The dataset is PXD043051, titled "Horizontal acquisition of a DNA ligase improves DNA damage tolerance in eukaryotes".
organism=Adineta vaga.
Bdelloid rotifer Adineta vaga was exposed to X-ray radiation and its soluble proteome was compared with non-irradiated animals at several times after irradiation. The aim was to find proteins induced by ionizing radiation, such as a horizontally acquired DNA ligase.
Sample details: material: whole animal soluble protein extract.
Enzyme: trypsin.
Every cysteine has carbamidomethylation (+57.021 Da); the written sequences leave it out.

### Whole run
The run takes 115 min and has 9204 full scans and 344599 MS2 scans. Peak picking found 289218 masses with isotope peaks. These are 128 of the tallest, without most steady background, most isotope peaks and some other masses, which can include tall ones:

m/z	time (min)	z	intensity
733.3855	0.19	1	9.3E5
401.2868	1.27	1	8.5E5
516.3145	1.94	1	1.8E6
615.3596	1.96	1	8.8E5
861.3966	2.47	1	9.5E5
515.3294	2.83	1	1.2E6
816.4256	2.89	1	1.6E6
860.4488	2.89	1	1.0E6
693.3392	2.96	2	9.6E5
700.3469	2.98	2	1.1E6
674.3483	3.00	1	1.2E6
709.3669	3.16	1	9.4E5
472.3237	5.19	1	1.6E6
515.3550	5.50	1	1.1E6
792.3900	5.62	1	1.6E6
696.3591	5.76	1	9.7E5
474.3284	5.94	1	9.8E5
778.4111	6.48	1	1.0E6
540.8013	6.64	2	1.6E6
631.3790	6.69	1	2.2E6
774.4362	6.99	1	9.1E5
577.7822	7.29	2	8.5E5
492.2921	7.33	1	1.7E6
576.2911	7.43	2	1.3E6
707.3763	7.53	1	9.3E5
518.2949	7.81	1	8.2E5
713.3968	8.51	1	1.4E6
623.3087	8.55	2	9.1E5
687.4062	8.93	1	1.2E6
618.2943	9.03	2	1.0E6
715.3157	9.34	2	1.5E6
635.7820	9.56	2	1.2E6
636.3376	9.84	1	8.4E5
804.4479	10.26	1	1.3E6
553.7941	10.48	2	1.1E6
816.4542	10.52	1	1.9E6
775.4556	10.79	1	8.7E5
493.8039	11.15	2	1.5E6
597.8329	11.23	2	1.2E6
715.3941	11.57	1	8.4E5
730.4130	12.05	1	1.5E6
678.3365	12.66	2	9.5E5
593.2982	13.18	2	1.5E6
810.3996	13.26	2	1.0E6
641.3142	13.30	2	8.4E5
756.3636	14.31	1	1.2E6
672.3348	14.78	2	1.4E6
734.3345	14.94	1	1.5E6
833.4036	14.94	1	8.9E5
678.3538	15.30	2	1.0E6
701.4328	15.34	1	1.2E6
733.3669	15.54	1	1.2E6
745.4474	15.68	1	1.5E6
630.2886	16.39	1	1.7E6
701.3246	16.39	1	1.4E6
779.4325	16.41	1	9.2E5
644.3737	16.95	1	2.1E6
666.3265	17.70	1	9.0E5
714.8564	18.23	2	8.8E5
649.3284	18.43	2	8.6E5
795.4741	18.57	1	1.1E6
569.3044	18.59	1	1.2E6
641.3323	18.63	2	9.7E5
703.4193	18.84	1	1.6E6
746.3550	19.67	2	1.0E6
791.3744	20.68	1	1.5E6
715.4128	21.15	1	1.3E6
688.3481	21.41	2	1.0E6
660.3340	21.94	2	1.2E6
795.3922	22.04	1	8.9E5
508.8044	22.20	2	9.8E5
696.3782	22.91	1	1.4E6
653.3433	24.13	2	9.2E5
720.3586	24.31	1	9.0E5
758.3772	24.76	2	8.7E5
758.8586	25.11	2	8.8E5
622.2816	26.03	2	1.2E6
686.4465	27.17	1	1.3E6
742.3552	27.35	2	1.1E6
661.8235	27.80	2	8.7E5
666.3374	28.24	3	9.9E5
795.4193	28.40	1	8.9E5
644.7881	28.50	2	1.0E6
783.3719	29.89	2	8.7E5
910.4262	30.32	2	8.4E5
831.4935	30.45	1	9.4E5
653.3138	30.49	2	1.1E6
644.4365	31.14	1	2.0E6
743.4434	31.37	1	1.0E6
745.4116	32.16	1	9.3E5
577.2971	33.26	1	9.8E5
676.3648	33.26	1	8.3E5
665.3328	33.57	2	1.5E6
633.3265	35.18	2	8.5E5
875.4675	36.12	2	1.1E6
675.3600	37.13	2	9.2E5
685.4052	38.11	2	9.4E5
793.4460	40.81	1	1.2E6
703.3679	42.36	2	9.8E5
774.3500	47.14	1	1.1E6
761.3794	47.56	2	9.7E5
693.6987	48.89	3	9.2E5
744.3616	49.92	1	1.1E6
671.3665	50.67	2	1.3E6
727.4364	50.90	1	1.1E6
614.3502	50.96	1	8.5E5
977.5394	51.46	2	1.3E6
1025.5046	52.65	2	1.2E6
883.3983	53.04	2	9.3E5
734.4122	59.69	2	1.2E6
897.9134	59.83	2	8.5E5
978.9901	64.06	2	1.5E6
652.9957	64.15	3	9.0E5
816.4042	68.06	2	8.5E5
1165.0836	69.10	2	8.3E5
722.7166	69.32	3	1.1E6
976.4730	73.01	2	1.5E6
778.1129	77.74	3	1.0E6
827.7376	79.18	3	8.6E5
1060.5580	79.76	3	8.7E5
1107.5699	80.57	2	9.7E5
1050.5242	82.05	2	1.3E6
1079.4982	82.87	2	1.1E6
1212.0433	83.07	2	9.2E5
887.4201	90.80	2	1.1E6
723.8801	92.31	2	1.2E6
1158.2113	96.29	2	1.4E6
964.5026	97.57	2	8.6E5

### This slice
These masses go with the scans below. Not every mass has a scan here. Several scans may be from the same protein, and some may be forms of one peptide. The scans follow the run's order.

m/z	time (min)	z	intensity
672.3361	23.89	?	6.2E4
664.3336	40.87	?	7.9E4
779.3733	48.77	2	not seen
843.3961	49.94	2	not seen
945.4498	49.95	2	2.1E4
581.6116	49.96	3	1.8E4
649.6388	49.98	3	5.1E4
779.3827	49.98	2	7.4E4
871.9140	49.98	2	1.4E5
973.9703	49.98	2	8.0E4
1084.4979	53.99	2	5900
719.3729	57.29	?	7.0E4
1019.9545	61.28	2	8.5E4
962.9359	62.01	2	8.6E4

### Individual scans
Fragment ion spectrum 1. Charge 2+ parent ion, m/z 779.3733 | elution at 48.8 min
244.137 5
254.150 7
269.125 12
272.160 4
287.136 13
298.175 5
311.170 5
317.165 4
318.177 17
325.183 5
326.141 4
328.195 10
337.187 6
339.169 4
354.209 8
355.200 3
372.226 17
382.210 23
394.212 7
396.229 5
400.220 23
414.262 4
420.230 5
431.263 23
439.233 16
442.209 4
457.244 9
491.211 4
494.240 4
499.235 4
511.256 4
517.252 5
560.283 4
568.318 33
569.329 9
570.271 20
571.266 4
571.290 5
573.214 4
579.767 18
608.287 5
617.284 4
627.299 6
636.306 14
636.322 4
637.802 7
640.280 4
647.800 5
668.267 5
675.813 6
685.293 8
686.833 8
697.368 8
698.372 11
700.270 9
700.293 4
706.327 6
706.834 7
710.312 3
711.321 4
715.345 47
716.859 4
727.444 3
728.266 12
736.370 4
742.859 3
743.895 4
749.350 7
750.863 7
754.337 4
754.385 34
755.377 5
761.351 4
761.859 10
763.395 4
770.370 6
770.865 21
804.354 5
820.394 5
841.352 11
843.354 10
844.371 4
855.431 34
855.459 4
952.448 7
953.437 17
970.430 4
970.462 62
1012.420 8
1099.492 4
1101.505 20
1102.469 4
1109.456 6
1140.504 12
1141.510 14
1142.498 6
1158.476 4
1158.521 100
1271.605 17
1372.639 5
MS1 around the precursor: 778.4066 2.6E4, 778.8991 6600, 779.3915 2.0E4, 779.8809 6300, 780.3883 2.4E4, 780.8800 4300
Peaks accounted for: int(GTL-H2O) 254.150, b4-H2O 269.125, int(GTL) 272.160, b4 287.136, y3 318.177, a5 372.226, b5-H2O 382.210, b5 400.220, y4 431.263, b6-H2O 439.233, b6 457.244, y5 568.318, b7-H2O 570.271, y11^2+ 579.767, y12-H2O^2+ 627.299, y12^2+ 636.306, b8-H2O 685.293, y13^2+ 686.833, y6 697.368, b15^2+ 706.327, y14-NH3^2+ 706.834, y14^2+ 715.345, y7-H2O 736.370, y15^2+ 750.863, y7 754.385, precursor-H2O^2+ 770.370, precursor-NH3^2+ 770.865, b9 804.354, y8 855.431, y9-H2O 952.448, y9-NH3 953.437, y9 970.462, y10 1101.505, b12-H2O 1109.456, y11-H2O 1140.504, y11-NH3 1141.510, y11 1158.521, y12 1271.605, y13 1372.639
Rank 1: GAGTLGMDTGEHLGNK
ID confidence: 0.99
Source protein: LIM zinc-binding domain-containing protein (EDS130_LOCUS13310, A0A814SZD4, Adineta ricciae)

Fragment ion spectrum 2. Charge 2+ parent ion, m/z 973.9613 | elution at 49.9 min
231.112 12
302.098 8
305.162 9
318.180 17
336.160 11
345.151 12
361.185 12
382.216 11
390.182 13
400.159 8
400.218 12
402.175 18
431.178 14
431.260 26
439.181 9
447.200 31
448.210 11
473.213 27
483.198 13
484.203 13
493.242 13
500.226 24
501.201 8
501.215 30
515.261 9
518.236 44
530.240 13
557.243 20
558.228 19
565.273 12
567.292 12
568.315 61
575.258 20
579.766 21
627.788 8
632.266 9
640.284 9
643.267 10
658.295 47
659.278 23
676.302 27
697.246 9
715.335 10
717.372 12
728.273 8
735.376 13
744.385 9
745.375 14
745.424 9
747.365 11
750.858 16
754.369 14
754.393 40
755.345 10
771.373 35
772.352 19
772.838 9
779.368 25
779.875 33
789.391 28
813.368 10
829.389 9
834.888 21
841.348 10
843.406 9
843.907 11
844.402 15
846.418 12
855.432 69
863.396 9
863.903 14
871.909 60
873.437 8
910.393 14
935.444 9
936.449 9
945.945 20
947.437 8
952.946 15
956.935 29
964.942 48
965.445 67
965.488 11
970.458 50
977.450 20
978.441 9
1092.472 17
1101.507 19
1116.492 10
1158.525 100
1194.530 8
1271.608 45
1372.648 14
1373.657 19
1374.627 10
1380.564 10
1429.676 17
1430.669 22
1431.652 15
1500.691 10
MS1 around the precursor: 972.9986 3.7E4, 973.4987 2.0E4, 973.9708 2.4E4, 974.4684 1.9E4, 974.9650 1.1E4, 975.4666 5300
Relative to scan 1, the neutral mass is about 389.18 Da heavier. Shared peaks include that scan's y9, y10, y11, y11^2+, y12, y13, y14^2+ and y15^2+. Shifted by that mass: that scan's b4 to 676.302 (b8 here), b5 to 789.391 (b9 here), b6 to 846.418 (b10 here).
Peaks accounted for: y3 318.180, b4 390.182, y4 431.260, b5 447.200, b6-H2O 500.226, b6-NH3 501.215, b6 518.236, b7-H2O 557.243, b7-NH3 558.228, y5 568.315, b7 575.258, y11^2+ 579.766, y12-NH3^2+ 627.788, b8-H2O 658.295, b8-NH3 659.278, b8 676.302, y14^2+ 715.335, y15^2+ 750.858, y7 754.393, b9-H2O 771.373, b9-NH3 772.352, y16^2+ 779.368, y16^2+ isotope 779.875, b9 789.391, b10-NH3 829.389, b18-H2O^2+ 834.888, y17^2+ 843.406, y17^2+ isotope 843.907, y17^2+ 2nd isotope 844.402, b10 846.418, y8 855.432, y18-NH3^2+ 863.396, y18-NH3^2+ isotope 863.903, y18^2+ 871.909, y19-H2O^2+ 936.449, precursor-H2O^2+ 964.942, precursor-NH3^2+ 965.445, y9 970.458, b11 977.450, b12 1092.472, y10 1101.507, y11 1158.525, y12 1271.608, y13 1372.648, y13 isotope 1373.657, y14 1429.676, y14 isotope 1430.669, y15 1500.691
Rank 1: GFGQGAGTLGMDTGEHLGNK
ID confidence: 0.99
Source protein: LIM zinc-binding domain-containing protein (EDS130_LOCUS13310, A0A814SZD4, Adineta ricciae)

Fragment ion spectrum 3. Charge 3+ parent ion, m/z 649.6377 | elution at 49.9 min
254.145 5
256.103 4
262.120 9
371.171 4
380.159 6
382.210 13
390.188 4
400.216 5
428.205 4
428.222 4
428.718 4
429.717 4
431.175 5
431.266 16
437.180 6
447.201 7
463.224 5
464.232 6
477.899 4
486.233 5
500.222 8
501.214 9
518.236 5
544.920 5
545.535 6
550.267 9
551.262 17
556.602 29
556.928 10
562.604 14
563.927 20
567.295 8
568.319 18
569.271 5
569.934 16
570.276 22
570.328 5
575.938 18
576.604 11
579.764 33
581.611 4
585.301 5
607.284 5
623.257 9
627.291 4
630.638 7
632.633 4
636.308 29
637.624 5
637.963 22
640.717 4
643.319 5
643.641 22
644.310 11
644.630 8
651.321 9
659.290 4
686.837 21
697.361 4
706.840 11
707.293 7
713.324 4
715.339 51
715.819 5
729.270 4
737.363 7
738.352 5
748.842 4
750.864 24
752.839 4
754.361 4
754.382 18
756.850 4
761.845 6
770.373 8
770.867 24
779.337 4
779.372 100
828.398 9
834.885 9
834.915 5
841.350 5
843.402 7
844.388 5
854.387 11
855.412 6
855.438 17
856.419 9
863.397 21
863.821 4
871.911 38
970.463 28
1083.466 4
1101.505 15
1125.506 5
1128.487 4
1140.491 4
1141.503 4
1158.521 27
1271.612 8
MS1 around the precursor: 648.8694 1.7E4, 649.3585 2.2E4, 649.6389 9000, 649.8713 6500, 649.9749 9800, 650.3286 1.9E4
Same neutral mass as scan 2, in a different charge state and at about the same time. The peaks in common include scan 2's y11, y11^2+, y12, y14^2+, y15^2+, y16^2+, y17^2+ and y18^2+.
Peaks accounted for: b3 262.120, y8^2+ 428.222, y4 431.266, b5 447.201, b6-H2O 500.222, b6-NH3 501.214, b6 518.236, y10^2+ 551.262, y17^3+ 562.604, y5 568.319, y11^2+ 579.764, y18^3+ 581.611, y12-H2O^2+ 627.291, y19^3+ 630.638, y12^2+ 636.308, precursor-H2O^3+ 643.641, b8-NH3 659.290, y13^2+ 686.837, y6 697.361, y14-NH3^2+ 706.840, y14^2+ 715.339, y7-NH3 737.363, y15^2+ 750.864, y7 754.382, y16-H2O^2+ 770.373, y16-NH3^2+ 770.867, y16^2+ 779.372, b10-H2O 828.398, b18-H2O^2+ 834.885, y17^2+ 843.402, y8 855.438, y18-NH3^2+ 863.397, y18^2+ 871.911, y9 970.463, y10 1101.505, y11-NH3 1141.503, y11 1158.521, y12 1271.612
Rank 1: GFGQGAGTLGMDTGEHLGNK
ID confidence: 0.99
Source protein: LIM zinc-binding domain-containing protein (EDS130_LOCUS13310, A0A814SZD4, Adineta ricciae)

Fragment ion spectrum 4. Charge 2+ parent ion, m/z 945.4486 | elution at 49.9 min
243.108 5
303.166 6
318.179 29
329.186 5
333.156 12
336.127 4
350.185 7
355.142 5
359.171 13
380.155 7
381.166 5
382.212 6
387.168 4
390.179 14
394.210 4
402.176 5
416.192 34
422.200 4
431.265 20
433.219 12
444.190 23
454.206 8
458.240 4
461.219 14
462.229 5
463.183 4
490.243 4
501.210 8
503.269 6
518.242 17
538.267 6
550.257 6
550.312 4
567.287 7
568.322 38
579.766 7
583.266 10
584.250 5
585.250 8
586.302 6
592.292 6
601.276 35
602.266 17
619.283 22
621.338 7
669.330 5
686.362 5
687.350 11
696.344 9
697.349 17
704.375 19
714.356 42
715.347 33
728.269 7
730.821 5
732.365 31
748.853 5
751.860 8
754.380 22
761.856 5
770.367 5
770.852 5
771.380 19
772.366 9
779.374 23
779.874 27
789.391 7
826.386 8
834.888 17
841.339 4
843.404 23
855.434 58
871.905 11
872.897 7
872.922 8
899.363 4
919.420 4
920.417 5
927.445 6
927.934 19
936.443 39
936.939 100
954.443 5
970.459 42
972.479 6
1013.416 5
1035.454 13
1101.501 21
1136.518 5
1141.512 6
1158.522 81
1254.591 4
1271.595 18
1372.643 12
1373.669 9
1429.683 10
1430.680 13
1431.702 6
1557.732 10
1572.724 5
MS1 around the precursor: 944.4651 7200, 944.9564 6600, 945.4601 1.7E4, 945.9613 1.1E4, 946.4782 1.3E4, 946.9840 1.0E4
Against scan 3, the neutral mass is about 57.01 Da lighter. The peaks in common include that scan's y10, y11, y11^2+, y12, y14^2+, y16^2+, y17^2+ and y18^2+. Shifted by that mass: scan 3's b6 to 461.219 (b5 here).
Peaks accounted for: int(GQG) 243.108, y3 318.179, b3 333.156, b4 390.179, y4 431.265, a5 433.219, b5-NH3 444.190, b5 461.219, a6 490.243, b6-NH3 501.210, b6 518.242, y5 568.322, y11^2+ 579.766, b7-H2O 601.276, b7-NH3 602.266, b7 619.283, y6 697.349, a8 704.375, b8-H2O 714.356, y14^2+ 715.347, b8 732.365, y7 754.380, y16-H2O^2+ 770.367, y16-NH3^2+ 770.852, b9-H2O 771.380, b9-NH3 772.366, y16^2+ 779.374, y16^2+ isotope 779.874, b9 789.391, y17-NH3^2+ 834.888, y17^2+ 843.404, y8 855.434, y18^2+ 871.905, b10 920.417, precursor-H2O^2+ 936.443, precursor-NH3^2+ 936.939, y9 970.459, b11 1035.454, y10 1101.501, b12 1136.518, y11-NH3 1141.512, y11 1158.522, y12-NH3 1254.591, y12 1271.595, y13 1372.643, y14 1429.683, y14 isotope 1430.680, y16 1557.732, b16 1572.724
Rank 1: FGQGAGTLGMDTGEHLGNK
ID confidence: 0.99
Source protein: LIM zinc-binding domain-containing protein (EDS130_LOCUS13310, A0A814SZD4, Adineta ricciae)

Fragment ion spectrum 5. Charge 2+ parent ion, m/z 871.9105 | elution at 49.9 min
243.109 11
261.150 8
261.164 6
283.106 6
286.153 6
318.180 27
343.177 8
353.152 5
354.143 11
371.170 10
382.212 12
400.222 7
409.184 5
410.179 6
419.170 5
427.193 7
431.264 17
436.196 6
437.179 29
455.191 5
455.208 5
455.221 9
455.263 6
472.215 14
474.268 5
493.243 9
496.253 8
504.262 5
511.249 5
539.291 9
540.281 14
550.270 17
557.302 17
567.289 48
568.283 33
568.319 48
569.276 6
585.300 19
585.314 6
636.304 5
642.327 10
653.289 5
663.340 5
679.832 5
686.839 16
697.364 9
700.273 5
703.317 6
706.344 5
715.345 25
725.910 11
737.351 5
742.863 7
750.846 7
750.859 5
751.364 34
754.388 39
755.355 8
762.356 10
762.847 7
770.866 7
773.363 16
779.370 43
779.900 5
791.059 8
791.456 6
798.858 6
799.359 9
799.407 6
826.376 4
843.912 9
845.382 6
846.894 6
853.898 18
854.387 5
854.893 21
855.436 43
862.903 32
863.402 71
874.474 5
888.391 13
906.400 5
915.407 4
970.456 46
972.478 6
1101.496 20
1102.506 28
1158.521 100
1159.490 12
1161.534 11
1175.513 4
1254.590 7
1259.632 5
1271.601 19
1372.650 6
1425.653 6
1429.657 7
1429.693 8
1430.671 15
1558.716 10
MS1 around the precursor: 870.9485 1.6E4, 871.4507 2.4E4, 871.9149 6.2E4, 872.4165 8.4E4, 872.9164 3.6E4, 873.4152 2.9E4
Compared with scan 4, the neutral mass is about 147.08 Da lighter. Recurring here: that scan's y9, y10, y11, y12, y13, y14, y14^2+ and y16^2+. Shifted by that mass: that scan's b4 to 243.109 (b3 here), b6 to 371.170 (b5 here), b7 to 472.215 (b6 here), b8 to 585.300 (b7 here), b9 to 642.327 (b8 here).
Peaks accounted for: b3 243.109, y3 318.180, b5-H2O 353.152, b5-NH3 354.143, b5 371.170, y4 431.264, b6-NH3 455.191, b6 472.215, a7 557.302, b7-H2O 567.289, b7-NH3 568.283, y5 568.319, b7 585.300, y12^2+ 636.304, b8 642.327, y13^2+ 686.839, y6 697.364, y14-H2O^2+ 706.344, y14^2+ 715.345, y7-NH3 737.351, y15^2+ 750.859, y7 754.388, b9-H2O 755.355, y16-NH3^2+ 770.866, b9 773.363, y16^2+ 779.370, b17^2+ 798.858, b17^2+ isotope 799.359, y8 855.436, precursor-H2O^2+ 862.903, precursor-NH3^2+ 863.402, b10 888.391, y9 970.456, y10 1101.496, y11 1158.521, b13 1175.513, y12-NH3 1254.590, y12 1271.601, y13 1372.650, b15 1425.653, y14 1429.657
Rank 1: GQGAGTLGMDTGEHLGNK
ID confidence: 0.99
Source protein: LIM zinc-binding domain-containing protein (EDS130_LOCUS13310, A0A814SZD4, Adineta ricciae)

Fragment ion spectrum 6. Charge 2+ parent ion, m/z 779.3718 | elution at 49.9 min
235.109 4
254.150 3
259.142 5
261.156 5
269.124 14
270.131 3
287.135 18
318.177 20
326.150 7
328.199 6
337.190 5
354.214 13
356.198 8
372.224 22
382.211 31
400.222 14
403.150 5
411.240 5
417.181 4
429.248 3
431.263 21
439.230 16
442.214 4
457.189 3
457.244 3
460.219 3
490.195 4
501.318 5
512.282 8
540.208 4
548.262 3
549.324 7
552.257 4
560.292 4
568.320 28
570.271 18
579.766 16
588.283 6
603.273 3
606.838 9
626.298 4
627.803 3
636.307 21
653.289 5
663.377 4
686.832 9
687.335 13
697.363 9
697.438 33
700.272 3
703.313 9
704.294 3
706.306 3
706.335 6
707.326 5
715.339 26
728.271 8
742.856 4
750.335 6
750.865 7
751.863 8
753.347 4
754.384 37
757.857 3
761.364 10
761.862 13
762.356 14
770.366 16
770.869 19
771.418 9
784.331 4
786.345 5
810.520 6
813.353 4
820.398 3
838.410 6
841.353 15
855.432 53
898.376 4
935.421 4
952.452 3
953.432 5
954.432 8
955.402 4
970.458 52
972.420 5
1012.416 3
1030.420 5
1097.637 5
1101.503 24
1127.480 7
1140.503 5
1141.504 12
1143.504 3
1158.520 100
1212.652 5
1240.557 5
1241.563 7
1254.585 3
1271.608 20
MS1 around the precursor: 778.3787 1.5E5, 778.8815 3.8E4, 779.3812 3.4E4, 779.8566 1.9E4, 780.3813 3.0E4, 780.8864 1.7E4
Same precursor as scan 1. The peaks in common include that scan's y10, y11, y11^2+, y12, y12^2+, y13^2+, y14^2+ and y15^2+.
Peaks accounted for: a4 259.142, y2 261.156, b4-H2O 269.124, b4 287.135, y3 318.177, a5 372.224, b5-H2O 382.211, b5 400.222, int(DTGE) 403.150, int(LGMD) 417.181, a6 429.248, y4 431.263, b6-H2O 439.230, b6 457.244, y5 568.320, b7-H2O 570.271, y11^2+ 579.766, b7 588.283, y12^2+ 636.307, y13^2+ 686.832, y13^2+ isotope 687.335, y6 697.363, b8 703.313, y14-H2O^2+ 706.335, y14^2+ 715.339, y15^2+ 750.865, y7 754.384, precursor-H2O^2+ 770.366, precursor-H2O^2+ isotope 770.869, b9-H2O 786.345, y8-NH3 838.410, y8 855.432, y9-H2O 952.452, y9-NH3 953.432, y9 970.458, b11-H2O 972.420, y10 1101.503, b12 1127.480, y11-H2O 1140.503, y11-NH3 1141.504, y11 1158.520, b13 1240.557, b13 isotope 1241.563, y12-NH3 1254.585, y12 1271.608
Rank 1: GAGTLGMDTGEHLGNK
ID confidence: 0.99
Source protein: LIM zinc-binding domain-containing protein (EDS130_LOCUS13310, A0A814SZD4, Adineta ricciae)

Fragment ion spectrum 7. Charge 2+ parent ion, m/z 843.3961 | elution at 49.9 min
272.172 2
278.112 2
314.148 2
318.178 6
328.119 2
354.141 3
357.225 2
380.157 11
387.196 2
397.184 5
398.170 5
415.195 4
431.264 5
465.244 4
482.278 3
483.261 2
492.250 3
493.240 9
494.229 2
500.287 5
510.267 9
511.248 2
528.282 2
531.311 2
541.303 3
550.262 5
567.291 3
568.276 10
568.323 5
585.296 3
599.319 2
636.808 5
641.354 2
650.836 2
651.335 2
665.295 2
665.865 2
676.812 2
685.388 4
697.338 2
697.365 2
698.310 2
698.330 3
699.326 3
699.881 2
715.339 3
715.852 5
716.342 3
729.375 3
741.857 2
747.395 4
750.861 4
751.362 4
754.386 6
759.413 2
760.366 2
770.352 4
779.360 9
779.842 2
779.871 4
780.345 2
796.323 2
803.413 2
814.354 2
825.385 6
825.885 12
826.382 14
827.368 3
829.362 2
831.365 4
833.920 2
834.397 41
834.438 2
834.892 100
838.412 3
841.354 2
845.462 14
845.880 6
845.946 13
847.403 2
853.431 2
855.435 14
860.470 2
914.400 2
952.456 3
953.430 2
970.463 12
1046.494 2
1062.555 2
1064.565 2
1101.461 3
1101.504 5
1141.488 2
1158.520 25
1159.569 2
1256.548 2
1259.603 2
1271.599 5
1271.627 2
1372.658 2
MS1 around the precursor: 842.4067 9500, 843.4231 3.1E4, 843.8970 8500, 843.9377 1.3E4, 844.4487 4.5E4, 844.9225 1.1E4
Relative to scan 5, the neutral mass is about 57.03 Da lighter. Recurring here: that scan's y8, y9, y10, y11, y12, y13, y14^2+ and y15^2+. Shifted by that mass: that scan's b5 to 314.148 (b4 here), b6 to 415.195 (b5 here), b7 to 528.282 (b6 here), b8 to 585.296 (b7 here), b9 to 716.342 (b8 here).
Peaks accounted for: b4 314.148, y3 318.178, b5-H2O 397.184, b5-NH3 398.170, b5 415.195, y4 431.264, a6 500.287, b6-H2O 510.267, b6-NH3 511.248, b6 528.282, b7-H2O 567.291, b7-NH3 568.276, y5 568.323, b7 585.296, y6 697.365, b8-H2O 698.330, b8-NH3 699.326, y14^2+ 715.339, b8 716.342, y15-H2O^2+ 741.857, y15^2+ 750.861, y15^2+ isotope 751.362, y7 754.386, b16^2+ 770.352, b9-NH3 814.354, b9 831.365, precursor-H2O^2+ 834.397, precursor-NH3^2+ 834.892, y8-NH3 838.412, y8 855.435, b10-H2O 914.400, y9-H2O 952.456, y9-NH3 953.430, y9 970.463, b12-NH3 1101.461, y10 1101.504, y11-NH3 1141.488, y11 1158.520, y12 1271.599, y13 1372.658
Rank 1: QGAGTLGMDTGEHLGNK
ID confidence: 0.99
Source protein: LIM zinc-binding domain-containing protein (EDS130_LOCUS13310, A0A814SZD4, Adineta ricciae)

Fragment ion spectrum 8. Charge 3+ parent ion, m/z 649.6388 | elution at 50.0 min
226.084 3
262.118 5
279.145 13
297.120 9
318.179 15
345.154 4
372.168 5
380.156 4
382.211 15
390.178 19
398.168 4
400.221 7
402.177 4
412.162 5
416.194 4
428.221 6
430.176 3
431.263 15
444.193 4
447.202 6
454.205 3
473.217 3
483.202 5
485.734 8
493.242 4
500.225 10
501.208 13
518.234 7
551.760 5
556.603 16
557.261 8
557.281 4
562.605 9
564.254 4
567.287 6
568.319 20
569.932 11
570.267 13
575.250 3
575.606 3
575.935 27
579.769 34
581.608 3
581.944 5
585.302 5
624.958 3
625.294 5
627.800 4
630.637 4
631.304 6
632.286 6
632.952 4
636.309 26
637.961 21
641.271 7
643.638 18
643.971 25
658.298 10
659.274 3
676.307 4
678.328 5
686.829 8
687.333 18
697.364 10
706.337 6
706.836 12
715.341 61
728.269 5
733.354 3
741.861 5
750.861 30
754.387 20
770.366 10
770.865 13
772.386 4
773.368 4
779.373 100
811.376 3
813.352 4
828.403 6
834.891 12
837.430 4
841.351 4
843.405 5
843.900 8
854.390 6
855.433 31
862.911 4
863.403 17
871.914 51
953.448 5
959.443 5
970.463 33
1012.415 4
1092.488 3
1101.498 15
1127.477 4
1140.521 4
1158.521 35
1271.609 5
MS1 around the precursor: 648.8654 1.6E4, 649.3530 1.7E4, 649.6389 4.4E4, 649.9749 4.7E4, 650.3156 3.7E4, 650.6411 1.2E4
The same precursor as scan 3 and at about the same time. Recurring here: scan 3's y14^2+, y15^2+, y16^2+, y17^2+, y17^3+, y18^2+, y18^3+ and y19^3+.
Peaks accounted for: b3 262.118, y3 318.179, b4-H2O 372.168, b4 390.178, y8^2+ 428.221, b5-NH3 430.176, y4 431.263, b5 447.202, y9^2+ 485.734, b6-H2O 500.225, b6-NH3 501.208, b6 518.234, y17^3+ 562.605, y5 568.319, y11^2+ 579.769, y18^3+ 581.608, y18^3+ isotope 581.944, y12-NH3^2+ 627.800, y19^3+ 630.637, y12^2+ 636.309, precursor-H2O^3+ 643.638, precursor-NH3^3+ 643.971, b8-H2O 658.298, b8-NH3 659.274, b8 676.307, y13-NH3^2+ 678.328, y13^2+ 686.829, y6 697.364, y14-H2O^2+ 706.337, y14-NH3^2+ 706.836, y14^2+ 715.341, y15-H2O^2+ 741.861, y15^2+ 750.861, y7 754.387, y16-H2O^2+ 770.366, y16-NH3^2+ 770.865, y16^2+ 779.373, b10-H2O 828.403, y8-H2O 837.430, y17^2+ 843.405, y17^2+ isotope 843.900, y8 855.433, y18-H2O^2+ 862.911, y18-NH3^2+ 863.403, y18^2+ 871.914, b11-H2O 959.443, y9 970.463, b12 1092.488, y10 1101.498, y11-H2O 1140.521, y11 1158.521, y12 1271.609
Rank 1: GFGQGAGTLGMDTGEHLGNK
ID confidence: 0.99
Source protein: LIM zinc-binding domain-containing protein (EDS130_LOCUS13310, A0A814SZD4, Adineta ricciae)

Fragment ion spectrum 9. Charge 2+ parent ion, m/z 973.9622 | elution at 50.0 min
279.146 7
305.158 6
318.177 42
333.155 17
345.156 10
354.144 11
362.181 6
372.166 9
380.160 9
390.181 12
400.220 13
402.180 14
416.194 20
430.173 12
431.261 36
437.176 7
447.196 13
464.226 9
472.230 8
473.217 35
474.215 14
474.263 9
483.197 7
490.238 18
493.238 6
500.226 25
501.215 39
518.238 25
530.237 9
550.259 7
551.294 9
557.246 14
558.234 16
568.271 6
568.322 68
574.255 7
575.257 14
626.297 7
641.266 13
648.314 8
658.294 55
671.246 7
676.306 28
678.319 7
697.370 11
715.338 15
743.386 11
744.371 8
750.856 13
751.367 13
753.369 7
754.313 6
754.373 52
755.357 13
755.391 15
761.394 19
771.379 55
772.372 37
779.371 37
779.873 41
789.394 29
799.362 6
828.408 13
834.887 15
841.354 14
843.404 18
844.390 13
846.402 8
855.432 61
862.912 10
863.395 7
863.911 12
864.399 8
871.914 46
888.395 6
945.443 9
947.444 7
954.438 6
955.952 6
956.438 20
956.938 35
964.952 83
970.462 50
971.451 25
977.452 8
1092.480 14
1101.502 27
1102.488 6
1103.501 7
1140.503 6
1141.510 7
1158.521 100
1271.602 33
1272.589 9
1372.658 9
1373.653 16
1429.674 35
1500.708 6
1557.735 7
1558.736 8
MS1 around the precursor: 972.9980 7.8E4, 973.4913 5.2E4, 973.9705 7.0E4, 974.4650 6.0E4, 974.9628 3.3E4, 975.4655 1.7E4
The same precursor as scan 2 and at about the same time. Shared peaks include scan 2's y13, y14, y14^2+, y15, y15^2+, y16^2+, y17^2+ and y18^2+.
Peaks accounted for: y3 318.177, int(FGQ) 333.155, a4 362.181, b4-H2O 372.166, b4 390.181, b5-NH3 430.173, y4 431.261, b5 447.196, a6 490.238, b6-H2O 500.226, b6-NH3 501.215, b6 518.238, y5-NH3 551.294, b7-H2O 557.246, b7-NH3 558.234, y5 568.322, b7 575.257, a8 648.314, b8-H2O 658.294, b8 676.306, y13-NH3^2+ 678.319, y6 697.370, y14^2+ 715.338, y15^2+ 750.856, y7 754.373, a9 761.394, b9-H2O 771.379, b9-NH3 772.372, y16^2+ 779.371, y16^2+ isotope 779.873, b9 789.394, b10-H2O 828.408, b18-H2O^2+ 834.887, y17^2+ 843.404, b10 846.402, y8 855.432, y18-H2O^2+ 862.912, y18-NH3^2+ 863.395, y18^2+ 871.914, y19^2+ 945.443, precursor-H2O^2+ 964.952, y9 970.462, b11 977.452, b12 1092.480, y10 1101.502, y11-H2O 1140.503, y11-NH3 1141.510, y11 1158.521, y12 1271.602, y13 1372.658, y14 1429.674, y15 1500.708, y16 1557.735, y16 isotope 1558.736
Rank 1: GFGQGAGTLGMDTGEHLGNK
ID confidence: 0.99
Source protein: LIM zinc-binding domain-containing protein (EDS130_LOCUS13310, A0A814SZD4, Adineta ricciae)

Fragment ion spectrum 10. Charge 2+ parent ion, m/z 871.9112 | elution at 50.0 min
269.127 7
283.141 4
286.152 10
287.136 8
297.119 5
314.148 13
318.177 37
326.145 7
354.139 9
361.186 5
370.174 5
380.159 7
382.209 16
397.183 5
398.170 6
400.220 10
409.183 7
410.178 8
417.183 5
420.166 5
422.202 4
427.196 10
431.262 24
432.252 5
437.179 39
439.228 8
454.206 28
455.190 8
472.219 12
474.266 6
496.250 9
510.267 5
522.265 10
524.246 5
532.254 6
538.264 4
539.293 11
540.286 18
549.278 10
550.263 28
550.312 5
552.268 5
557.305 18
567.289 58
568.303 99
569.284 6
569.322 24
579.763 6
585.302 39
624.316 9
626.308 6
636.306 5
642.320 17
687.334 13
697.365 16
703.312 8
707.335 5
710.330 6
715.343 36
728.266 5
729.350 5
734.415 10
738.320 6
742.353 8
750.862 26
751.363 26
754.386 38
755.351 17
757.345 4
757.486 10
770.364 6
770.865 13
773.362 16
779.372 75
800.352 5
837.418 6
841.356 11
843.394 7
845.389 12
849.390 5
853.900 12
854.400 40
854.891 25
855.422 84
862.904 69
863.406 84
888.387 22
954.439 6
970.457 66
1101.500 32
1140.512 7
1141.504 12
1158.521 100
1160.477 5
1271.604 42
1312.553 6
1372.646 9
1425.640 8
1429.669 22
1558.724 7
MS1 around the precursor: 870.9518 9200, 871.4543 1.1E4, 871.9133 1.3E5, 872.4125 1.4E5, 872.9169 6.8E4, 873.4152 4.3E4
Same precursor as scan 5 and at about the same time. The peaks in common include that scan's y11, y12, y12^2+, y13, y14, y14^2+, y15^2+ and y16^2+.
Peaks accounted for: a4 286.152, int(GAGT) 287.136, b4-NH3 297.119, b4 314.148, y3 318.177, b5-NH3 354.139, int(LGMD) 417.183, y4 431.262, b6-H2O 454.206, b6-NH3 455.190, b6 472.219, a7 557.305, b7-H2O 567.289, y11^2+ 579.763, b7 585.302, b8-H2O 624.316, y12^2+ 636.306, b8 642.320, y6 697.365, y14^2+ 715.343, y15-NH3^2+ 742.353, y15^2+ 750.862, y15^2+ isotope 751.363, y7 754.386, b9-H2O 755.351, y16-H2O^2+ 770.364, y16-NH3^2+ 770.865, b9 773.362, y16^2+ 779.372, y8-H2O 837.418, y17^2+ 843.394, y8 855.422, precursor-H2O^2+ 862.904, precursor-NH3^2+ 863.406, b10 888.387, y9 970.457, y10 1101.500, y11-H2O 1140.512, y11-NH3 1141.504, y11 1158.521, y12 1271.604, b14 1312.553, y13 1372.646, b15 1425.640, y14 1429.669
Rank 1: GQGAGTLGMDTGEHLGNK
ID confidence: 0.99
Source protein: LIM zinc-binding domain-containing protein (EDS130_LOCUS13310, A0A814SZD4, Adineta ricciae)

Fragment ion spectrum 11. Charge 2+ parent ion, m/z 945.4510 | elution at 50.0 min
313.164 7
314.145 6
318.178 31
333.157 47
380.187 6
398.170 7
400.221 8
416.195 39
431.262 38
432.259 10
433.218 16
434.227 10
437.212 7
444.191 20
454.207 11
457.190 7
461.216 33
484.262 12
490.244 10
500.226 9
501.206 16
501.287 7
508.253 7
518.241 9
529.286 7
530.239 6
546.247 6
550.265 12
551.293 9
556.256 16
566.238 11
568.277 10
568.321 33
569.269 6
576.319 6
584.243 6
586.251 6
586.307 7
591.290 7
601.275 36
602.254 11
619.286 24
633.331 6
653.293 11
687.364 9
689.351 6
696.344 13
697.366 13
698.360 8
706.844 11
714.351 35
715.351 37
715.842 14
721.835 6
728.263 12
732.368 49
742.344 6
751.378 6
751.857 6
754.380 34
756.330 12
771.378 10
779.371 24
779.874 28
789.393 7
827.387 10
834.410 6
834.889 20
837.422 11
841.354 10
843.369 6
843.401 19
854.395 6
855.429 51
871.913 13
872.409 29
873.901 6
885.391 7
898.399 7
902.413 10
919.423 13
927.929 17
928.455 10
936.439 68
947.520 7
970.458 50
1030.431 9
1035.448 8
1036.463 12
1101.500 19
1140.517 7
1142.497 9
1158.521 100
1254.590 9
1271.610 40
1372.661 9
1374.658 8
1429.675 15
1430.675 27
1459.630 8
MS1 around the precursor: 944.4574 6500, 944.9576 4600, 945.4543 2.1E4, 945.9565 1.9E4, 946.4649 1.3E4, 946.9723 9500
Same precursor as scan 4 and at about the same time. Recurring here: that scan's y11, y12, y13, y14, y14^2+, y16^2+, y17^2+ and y18^2+.
Peaks accounted for: int(GQGA) 314.145, y3 318.178, b3 333.157, y4 431.262, a5 433.218, int(GEHL) 437.212, b5-NH3 444.191, b5 461.216, a6 490.244, b6-H2O 500.226, b6-NH3 501.206, b6 518.241, y5-NH3 551.293, y5 568.321, a7 591.290, b7-H2O 601.275, b7-NH3 602.254, b7 619.286, y6 697.366, b8-H2O 714.351, y14^2+ 715.351, b8 732.368, y15-NH3^2+ 742.344, y7 754.380, b9-H2O 771.378, y16^2+ 779.371, y16^2+ isotope 779.874, b9 789.393, y17-NH3^2+ 834.889, y8-H2O 837.422, y17^2+ 843.401, y8 855.429, y18^2+ 871.913, b10-H2O 902.413, precursor-H2O^2+ 936.439, y9 970.458, b11 1035.448, y10 1101.500, y11-H2O 1140.517, y11 1158.521, y12-NH3 1254.590, y12 1271.610, y13 1372.661, y14 1429.675, b15 1459.630
Rank 1: FGQGAGTLGMDTGEHLGNK
ID confidence: 0.99
Source protein: LIM zinc-binding domain-containing protein (EDS130_LOCUS13310, A0A814SZD4, Adineta ricciae)

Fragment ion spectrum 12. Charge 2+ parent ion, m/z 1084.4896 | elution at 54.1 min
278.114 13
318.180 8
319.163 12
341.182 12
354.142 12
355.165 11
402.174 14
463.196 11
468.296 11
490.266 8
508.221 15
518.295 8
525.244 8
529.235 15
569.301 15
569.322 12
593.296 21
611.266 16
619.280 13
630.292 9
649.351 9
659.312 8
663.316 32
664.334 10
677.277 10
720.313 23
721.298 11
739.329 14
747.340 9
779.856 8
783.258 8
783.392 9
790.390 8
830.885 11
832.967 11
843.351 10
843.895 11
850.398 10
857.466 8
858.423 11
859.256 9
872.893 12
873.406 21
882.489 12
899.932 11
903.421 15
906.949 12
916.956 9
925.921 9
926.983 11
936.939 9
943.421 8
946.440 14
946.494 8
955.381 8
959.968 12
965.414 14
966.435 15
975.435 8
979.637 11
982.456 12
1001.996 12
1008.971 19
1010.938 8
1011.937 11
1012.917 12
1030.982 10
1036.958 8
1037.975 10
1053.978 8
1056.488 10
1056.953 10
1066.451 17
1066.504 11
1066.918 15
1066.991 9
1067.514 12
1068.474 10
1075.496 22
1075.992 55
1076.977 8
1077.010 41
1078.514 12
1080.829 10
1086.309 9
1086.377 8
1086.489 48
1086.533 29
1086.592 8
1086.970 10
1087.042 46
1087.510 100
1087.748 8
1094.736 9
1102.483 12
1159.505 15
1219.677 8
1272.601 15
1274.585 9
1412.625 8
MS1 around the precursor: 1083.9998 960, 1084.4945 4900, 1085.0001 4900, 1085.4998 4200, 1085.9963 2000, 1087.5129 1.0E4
Peaks accounted for: b3 278.114, y3 319.163, y5 569.301, b8-H2O 720.313, b8-NH3 721.298, y16^2+ 779.856, y17^2+ 843.895, y19-H2O^2+ 936.939, b12 1066.504, b12 isotope 1067.514, precursor-H2O^2+ 1075.496, precursor-NH3^2+ 1075.992, y10 1102.483, y11 1159.505, y12 1272.601, y14-H2O 1412.625
Rank 1: GYGFGQGAGTLGMDTGEHLGN(+0.98)K
ID confidence: 0.30
Source protein: LIM zinc-binding domain-containing protein (EDS130_LOCUS13310, A0A814SZD4, Adineta ricciae), if the peptide is right

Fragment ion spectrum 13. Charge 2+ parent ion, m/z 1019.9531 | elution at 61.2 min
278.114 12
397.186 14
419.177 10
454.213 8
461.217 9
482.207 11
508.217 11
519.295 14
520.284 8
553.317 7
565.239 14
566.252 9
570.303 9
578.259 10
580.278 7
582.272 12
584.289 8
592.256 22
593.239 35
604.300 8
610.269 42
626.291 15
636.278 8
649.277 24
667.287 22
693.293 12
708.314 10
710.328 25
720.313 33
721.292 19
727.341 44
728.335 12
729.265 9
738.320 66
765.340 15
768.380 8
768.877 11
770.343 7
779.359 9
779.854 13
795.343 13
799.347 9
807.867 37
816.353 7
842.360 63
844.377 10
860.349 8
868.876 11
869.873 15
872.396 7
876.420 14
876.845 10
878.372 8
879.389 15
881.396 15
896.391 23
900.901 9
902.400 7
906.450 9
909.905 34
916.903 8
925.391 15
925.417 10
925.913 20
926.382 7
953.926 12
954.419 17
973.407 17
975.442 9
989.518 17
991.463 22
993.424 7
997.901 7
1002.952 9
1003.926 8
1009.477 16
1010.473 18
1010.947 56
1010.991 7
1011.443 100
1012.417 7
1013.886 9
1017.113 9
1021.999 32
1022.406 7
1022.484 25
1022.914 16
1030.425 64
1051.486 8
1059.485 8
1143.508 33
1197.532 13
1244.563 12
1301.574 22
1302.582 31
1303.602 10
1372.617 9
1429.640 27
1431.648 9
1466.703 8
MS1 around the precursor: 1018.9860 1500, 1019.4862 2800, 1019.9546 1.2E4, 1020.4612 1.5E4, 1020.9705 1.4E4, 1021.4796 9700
Peaks accounted for: b3 278.114, b5 482.207, a6 582.272, b6-H2O 592.256, b6-NH3 593.239, b6 610.269, y6 626.291, b7-H2O 649.277, b7 667.287, a8 710.328, b8-H2O 720.313, b8-NH3 721.292, y7 727.341, b8 738.320, y16-H2O^2+ 770.343, y16^2+ 779.359, y16^2+ isotope 779.854, b9 795.343, y17-NH3^2+ 799.347, y17^2+ 807.867, y8 842.360, b18-NH3^2+ 860.349, b18^2+ 868.876, y18-H2O^2+ 872.396, b10-H2O 878.372, y18^2+ 881.396, b10 896.391, y19-H2O^2+ 900.901, y19^2+ 909.905, b19-NH3^2+ 916.903, b19^2+ 925.417, b19^2+ isotope 925.913, b20^2+ 953.926, b20^2+ isotope 954.419, y9 973.407, b11-H2O 991.463, b11 1009.477, b11 isotope 1010.473, precursor-H2O^2+ 1010.947, precursor-NH3^2+ 1011.443, y10-H2O 1012.417, y10 1030.425, y11 1143.508, b13 1197.532, y12 1244.563, y13 1301.574, y13 isotope 1302.582, y14 1372.617, y15 1429.640
Rank 1: GYGFGQGAGTLGMDTGEHLGN
ID confidence: 0.99
Source protein: LIM zinc-binding domain-containing protein (EDS130_LOCUS13310, A0A814SZD4, Adineta ricciae)

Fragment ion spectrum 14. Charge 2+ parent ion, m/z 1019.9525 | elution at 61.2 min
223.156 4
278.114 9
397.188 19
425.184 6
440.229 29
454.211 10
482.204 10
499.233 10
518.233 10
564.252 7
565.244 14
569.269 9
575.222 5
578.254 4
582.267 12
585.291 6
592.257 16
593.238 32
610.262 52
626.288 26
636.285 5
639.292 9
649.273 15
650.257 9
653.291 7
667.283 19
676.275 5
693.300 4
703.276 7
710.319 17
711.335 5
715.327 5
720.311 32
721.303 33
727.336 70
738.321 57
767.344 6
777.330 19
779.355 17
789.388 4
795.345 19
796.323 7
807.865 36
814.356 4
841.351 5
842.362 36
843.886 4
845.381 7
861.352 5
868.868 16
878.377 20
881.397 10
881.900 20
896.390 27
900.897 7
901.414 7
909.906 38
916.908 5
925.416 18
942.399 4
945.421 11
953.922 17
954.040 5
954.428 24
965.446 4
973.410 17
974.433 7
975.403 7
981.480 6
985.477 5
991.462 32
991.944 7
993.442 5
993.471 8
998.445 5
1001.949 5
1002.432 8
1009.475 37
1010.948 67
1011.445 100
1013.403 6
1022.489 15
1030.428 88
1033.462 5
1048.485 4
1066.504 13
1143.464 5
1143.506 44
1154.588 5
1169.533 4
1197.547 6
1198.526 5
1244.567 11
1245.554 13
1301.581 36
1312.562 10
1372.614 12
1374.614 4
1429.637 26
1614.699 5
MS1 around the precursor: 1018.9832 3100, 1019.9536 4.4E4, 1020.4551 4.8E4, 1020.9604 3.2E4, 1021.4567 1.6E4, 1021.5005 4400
The same precursor as scan 13 and at about the same time. Shared peaks include that scan's y12, y13, y14, y15, y16^2+, y17^2+, y18^2+ and y19^2+.
Peaks accounted for: b3 278.114, a4 397.188, b4 425.184, y4 440.229, a5 454.211, b5 482.204, y5 569.269, a6 582.267, b6-H2O 592.257, b6-NH3 593.238, b6 610.262, y6 626.288, a7 639.292, b7-H2O 649.273, b7-NH3 650.257, b7 667.283, y7-NH3 710.319, y15^2+ 715.327, b8-H2O 720.311, b8-NH3 721.303, y7 727.336, b8 738.321, a9 767.344, b9-H2O 777.330, y16^2+ 779.355, b9 795.345, y17^2+ 807.865, y8 842.362, b18^2+ 868.868, b10-H2O 878.377, y18^2+ 881.397, y18^2+ isotope 881.900, b10 896.390, y19-H2O^2+ 900.897, y19^2+ 909.906, b19-NH3^2+ 916.908, b19^2+ 925.416, b20-NH3^2+ 945.421, b20^2+ 953.922, b20^2+ isotope 954.428, y9 973.410, a11 981.480, b11-H2O 991.462, b11 1009.475, precursor-H2O^2+ 1010.948, precursor-NH3^2+ 1011.445, y10-NH3 1013.403, y10 1030.428, b12-H2O 1048.485, b12 1066.504, y11 1143.506, b13 1197.547, y12 1244.567, y13 1301.581, b14 1312.562, y14 1372.614, y15 1429.637, y17 1614.699
Rank 1: GYGFGQGAGTLGMDTGEHLGN
ID confidence: 0.99
Source protein: LIM zinc-binding domain-containing protein (EDS130_LOCUS13310, A0A814SZD4, Adineta ricciae)

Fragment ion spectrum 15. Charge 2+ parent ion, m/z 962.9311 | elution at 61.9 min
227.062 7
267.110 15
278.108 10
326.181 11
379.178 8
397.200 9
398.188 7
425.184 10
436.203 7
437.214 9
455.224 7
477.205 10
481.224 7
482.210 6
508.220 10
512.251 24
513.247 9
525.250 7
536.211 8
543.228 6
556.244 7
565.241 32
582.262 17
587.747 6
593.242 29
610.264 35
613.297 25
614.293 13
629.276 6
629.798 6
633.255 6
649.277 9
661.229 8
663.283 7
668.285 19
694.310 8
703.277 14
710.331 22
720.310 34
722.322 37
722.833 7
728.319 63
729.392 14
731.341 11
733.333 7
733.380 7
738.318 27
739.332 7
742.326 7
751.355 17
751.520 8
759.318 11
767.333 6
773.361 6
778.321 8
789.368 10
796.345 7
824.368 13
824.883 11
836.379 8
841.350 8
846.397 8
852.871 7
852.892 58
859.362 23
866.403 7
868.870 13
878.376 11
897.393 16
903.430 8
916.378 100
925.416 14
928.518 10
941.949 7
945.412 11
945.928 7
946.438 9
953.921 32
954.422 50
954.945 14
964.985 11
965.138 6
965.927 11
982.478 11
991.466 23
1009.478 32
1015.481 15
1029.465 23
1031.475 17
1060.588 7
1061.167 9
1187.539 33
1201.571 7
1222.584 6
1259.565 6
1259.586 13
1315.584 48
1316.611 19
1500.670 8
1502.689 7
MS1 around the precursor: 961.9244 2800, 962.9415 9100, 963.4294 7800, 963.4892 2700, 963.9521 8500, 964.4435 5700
Against scan 14, the neutral mass is about 114.04 Da lighter. Recurring here: scan 14's b3, b4, b5, b6, b8, b11, b18^2+ and b19^2+. Shifted by that mass: scan 14's y4 to 326.181 (y3 here), y5 to 455.224 (y4 here), y6 to 512.251 (y5 here), y7 to 613.297 (y6 here), y8 to 728.319 (y7 here).
Peaks accounted for: int(EH) 267.110, b3 278.108, y3 326.181, b4 425.184, y4-H2O 437.214, y4 455.224, b5 482.210, y5 512.251, b6-NH3 593.242, b6 610.264, y6 613.297, y13^2+ 629.798, b7-H2O 649.277, b8-H2O 720.310, y15^2+ 722.322, y7 728.319, b8 738.318, y16-NH3^2+ 742.326, b9-NH3 778.321, y17^2+ 824.368, y8-H2O 841.350, y18^2+ 852.892, y8 859.362, b18^2+ 868.870, b10-H2O 878.376, y9 916.378, b19^2+ 925.416, precursor-H2O^2+ 953.921, precursor-NH3^2+ 954.422, b11-H2O 991.466, b11 1009.478, y10 1029.465, y12 1187.539, y14 1315.584, y16 1500.670
Rank 1: GYGFGQGAGTLGMDTGEHLG
ID confidence: 0.99
Source protein: LIM zinc-binding domain-containing protein (EDS130_LOCUS13310, A0A814SZD4, Adineta ricciae)

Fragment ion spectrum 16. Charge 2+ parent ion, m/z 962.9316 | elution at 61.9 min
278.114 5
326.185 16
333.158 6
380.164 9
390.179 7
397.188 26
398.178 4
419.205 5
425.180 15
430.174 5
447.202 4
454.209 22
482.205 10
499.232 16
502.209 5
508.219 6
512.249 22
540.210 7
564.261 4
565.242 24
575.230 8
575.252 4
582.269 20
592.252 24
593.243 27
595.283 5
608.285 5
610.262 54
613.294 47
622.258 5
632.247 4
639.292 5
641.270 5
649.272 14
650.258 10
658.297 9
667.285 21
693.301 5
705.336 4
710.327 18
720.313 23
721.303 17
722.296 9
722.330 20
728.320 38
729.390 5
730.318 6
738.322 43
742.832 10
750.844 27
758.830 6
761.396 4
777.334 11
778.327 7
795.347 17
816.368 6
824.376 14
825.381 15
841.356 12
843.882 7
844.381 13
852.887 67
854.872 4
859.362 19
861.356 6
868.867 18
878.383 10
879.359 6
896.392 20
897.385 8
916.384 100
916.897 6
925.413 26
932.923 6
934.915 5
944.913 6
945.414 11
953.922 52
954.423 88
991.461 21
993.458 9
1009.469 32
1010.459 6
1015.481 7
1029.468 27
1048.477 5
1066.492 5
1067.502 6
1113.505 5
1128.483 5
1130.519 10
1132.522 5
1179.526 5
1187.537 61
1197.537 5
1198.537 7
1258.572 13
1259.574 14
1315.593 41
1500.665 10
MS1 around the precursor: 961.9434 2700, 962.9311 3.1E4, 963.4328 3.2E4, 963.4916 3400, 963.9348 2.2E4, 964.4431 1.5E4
The same precursor as scan 15 and at about the same time. The peaks in common include scan 15's y9, y10, y12, y14, y15^2+, y16, y17^2+ and y18^2+.
Peaks accounted for: b3 278.114, y3 326.185, int(FGQ) 333.158, int(GFGQ) 390.179, a4 397.188, b4 425.180, a5 454.209, b5 482.205, y5 512.249, a6 582.269, b6-H2O 592.252, b6-NH3 593.243, y6-H2O 595.283, b6 610.262, y6 613.294, a7 639.292, b7-H2O 649.272, b7-NH3 650.258, y14^2+ 658.297, b7 667.285, a8 710.327, b8-H2O 720.313, b8-NH3 721.303, y15^2+ 722.330, y7 728.320, b8 738.322, y16^2+ 750.844, b9-H2O 777.334, b9 795.347, y17^2+ 824.376, y8-H2O 841.356, y18-H2O^2+ 843.882, y18-NH3^2+ 844.381, y18^2+ 852.887, y8 859.362, b18^2+ 868.867, b10-H2O 878.383, b10-NH3 879.359, b10 896.392, y9 916.384, b19-NH3^2+ 916.897, b19^2+ 925.413, precursor-H2O^2+ 953.922, precursor-NH3^2+ 954.423, b11-H2O 991.461, b11 1009.469, y10 1029.468, b12-H2O 1048.477, b12 1066.492, b12 isotope 1067.502, y11 1130.519, b13-H2O 1179.526, y12 1187.537, b13 1197.537, b13 isotope 1198.537, y13 1258.572, y13 isotope 1259.574, y14 1315.593, y16 1500.665
Rank 1: GYGFGQGAGTLGMDTGEHLG
ID confidence: 0.99
Source protein: LIM zinc-binding domain-containing protein (EDS130_LOCUS13310, A0A814SZD4, Adineta ricciae)

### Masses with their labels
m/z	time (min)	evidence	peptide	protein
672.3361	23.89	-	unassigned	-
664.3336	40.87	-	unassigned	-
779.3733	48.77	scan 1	GAGTLGMDTGEHLGNK	LIM zinc-binding domain-containing protein (A0A814SZD4)
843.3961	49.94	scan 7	QGAGTLGMDTGEHLGNK	LIM zinc-binding domain-containing protein (A0A814SZD4)
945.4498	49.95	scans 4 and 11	FGQGAGTLGMDTGEHLGNK	LIM zinc-binding domain-containing protein (A0A814SZD4)
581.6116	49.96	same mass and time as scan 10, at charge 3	GQGAGTLGMDTGEHLGNK	LIM zinc-binding domain-containing protein (A0A814SZD4)
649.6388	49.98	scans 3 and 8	GFGQGAGTLGMDTGEHLGNK	LIM zinc-binding domain-containing protein (A0A814SZD4)
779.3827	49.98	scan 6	GAGTLGMDTGEHLGNK	LIM zinc-binding domain-containing protein (A0A814SZD4)
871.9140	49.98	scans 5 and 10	GQGAGTLGMDTGEHLGNK	LIM zinc-binding domain-containing protein (A0A814SZD4)
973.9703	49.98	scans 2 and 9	GFGQGAGTLGMDTGEHLGNK	LIM zinc-binding domain-containing protein (A0A814SZD4)
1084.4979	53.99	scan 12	GYGFGQGAGTLGMDTGEHLGN(+0.98)K (only a guess)	LIM zinc-binding domain-containing protein (A0A814SZD4), if the peptide is right
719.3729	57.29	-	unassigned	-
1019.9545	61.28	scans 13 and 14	GYGFGQGAGTLGMDTGEHLGN	LIM zinc-binding domain-containing protein (A0A814SZD4)
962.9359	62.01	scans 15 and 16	GYGFGQGAGTLGMDTGEHLG	LIM zinc-binding domain-containing protein (A0A814SZD4)

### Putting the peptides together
- Scans 1, 2, 3, 4, 5, 6, 7, 8, 9, 10, 11, 13, 14, 15 and 16: 7 peptides of LIM zinc-binding domain-containing protein (EDS130_LOCUS13310, A0A814SZD4, Adineta ricciae). These scans cover residues 71-92 of its 114 residues. Scan 12 may belong here too.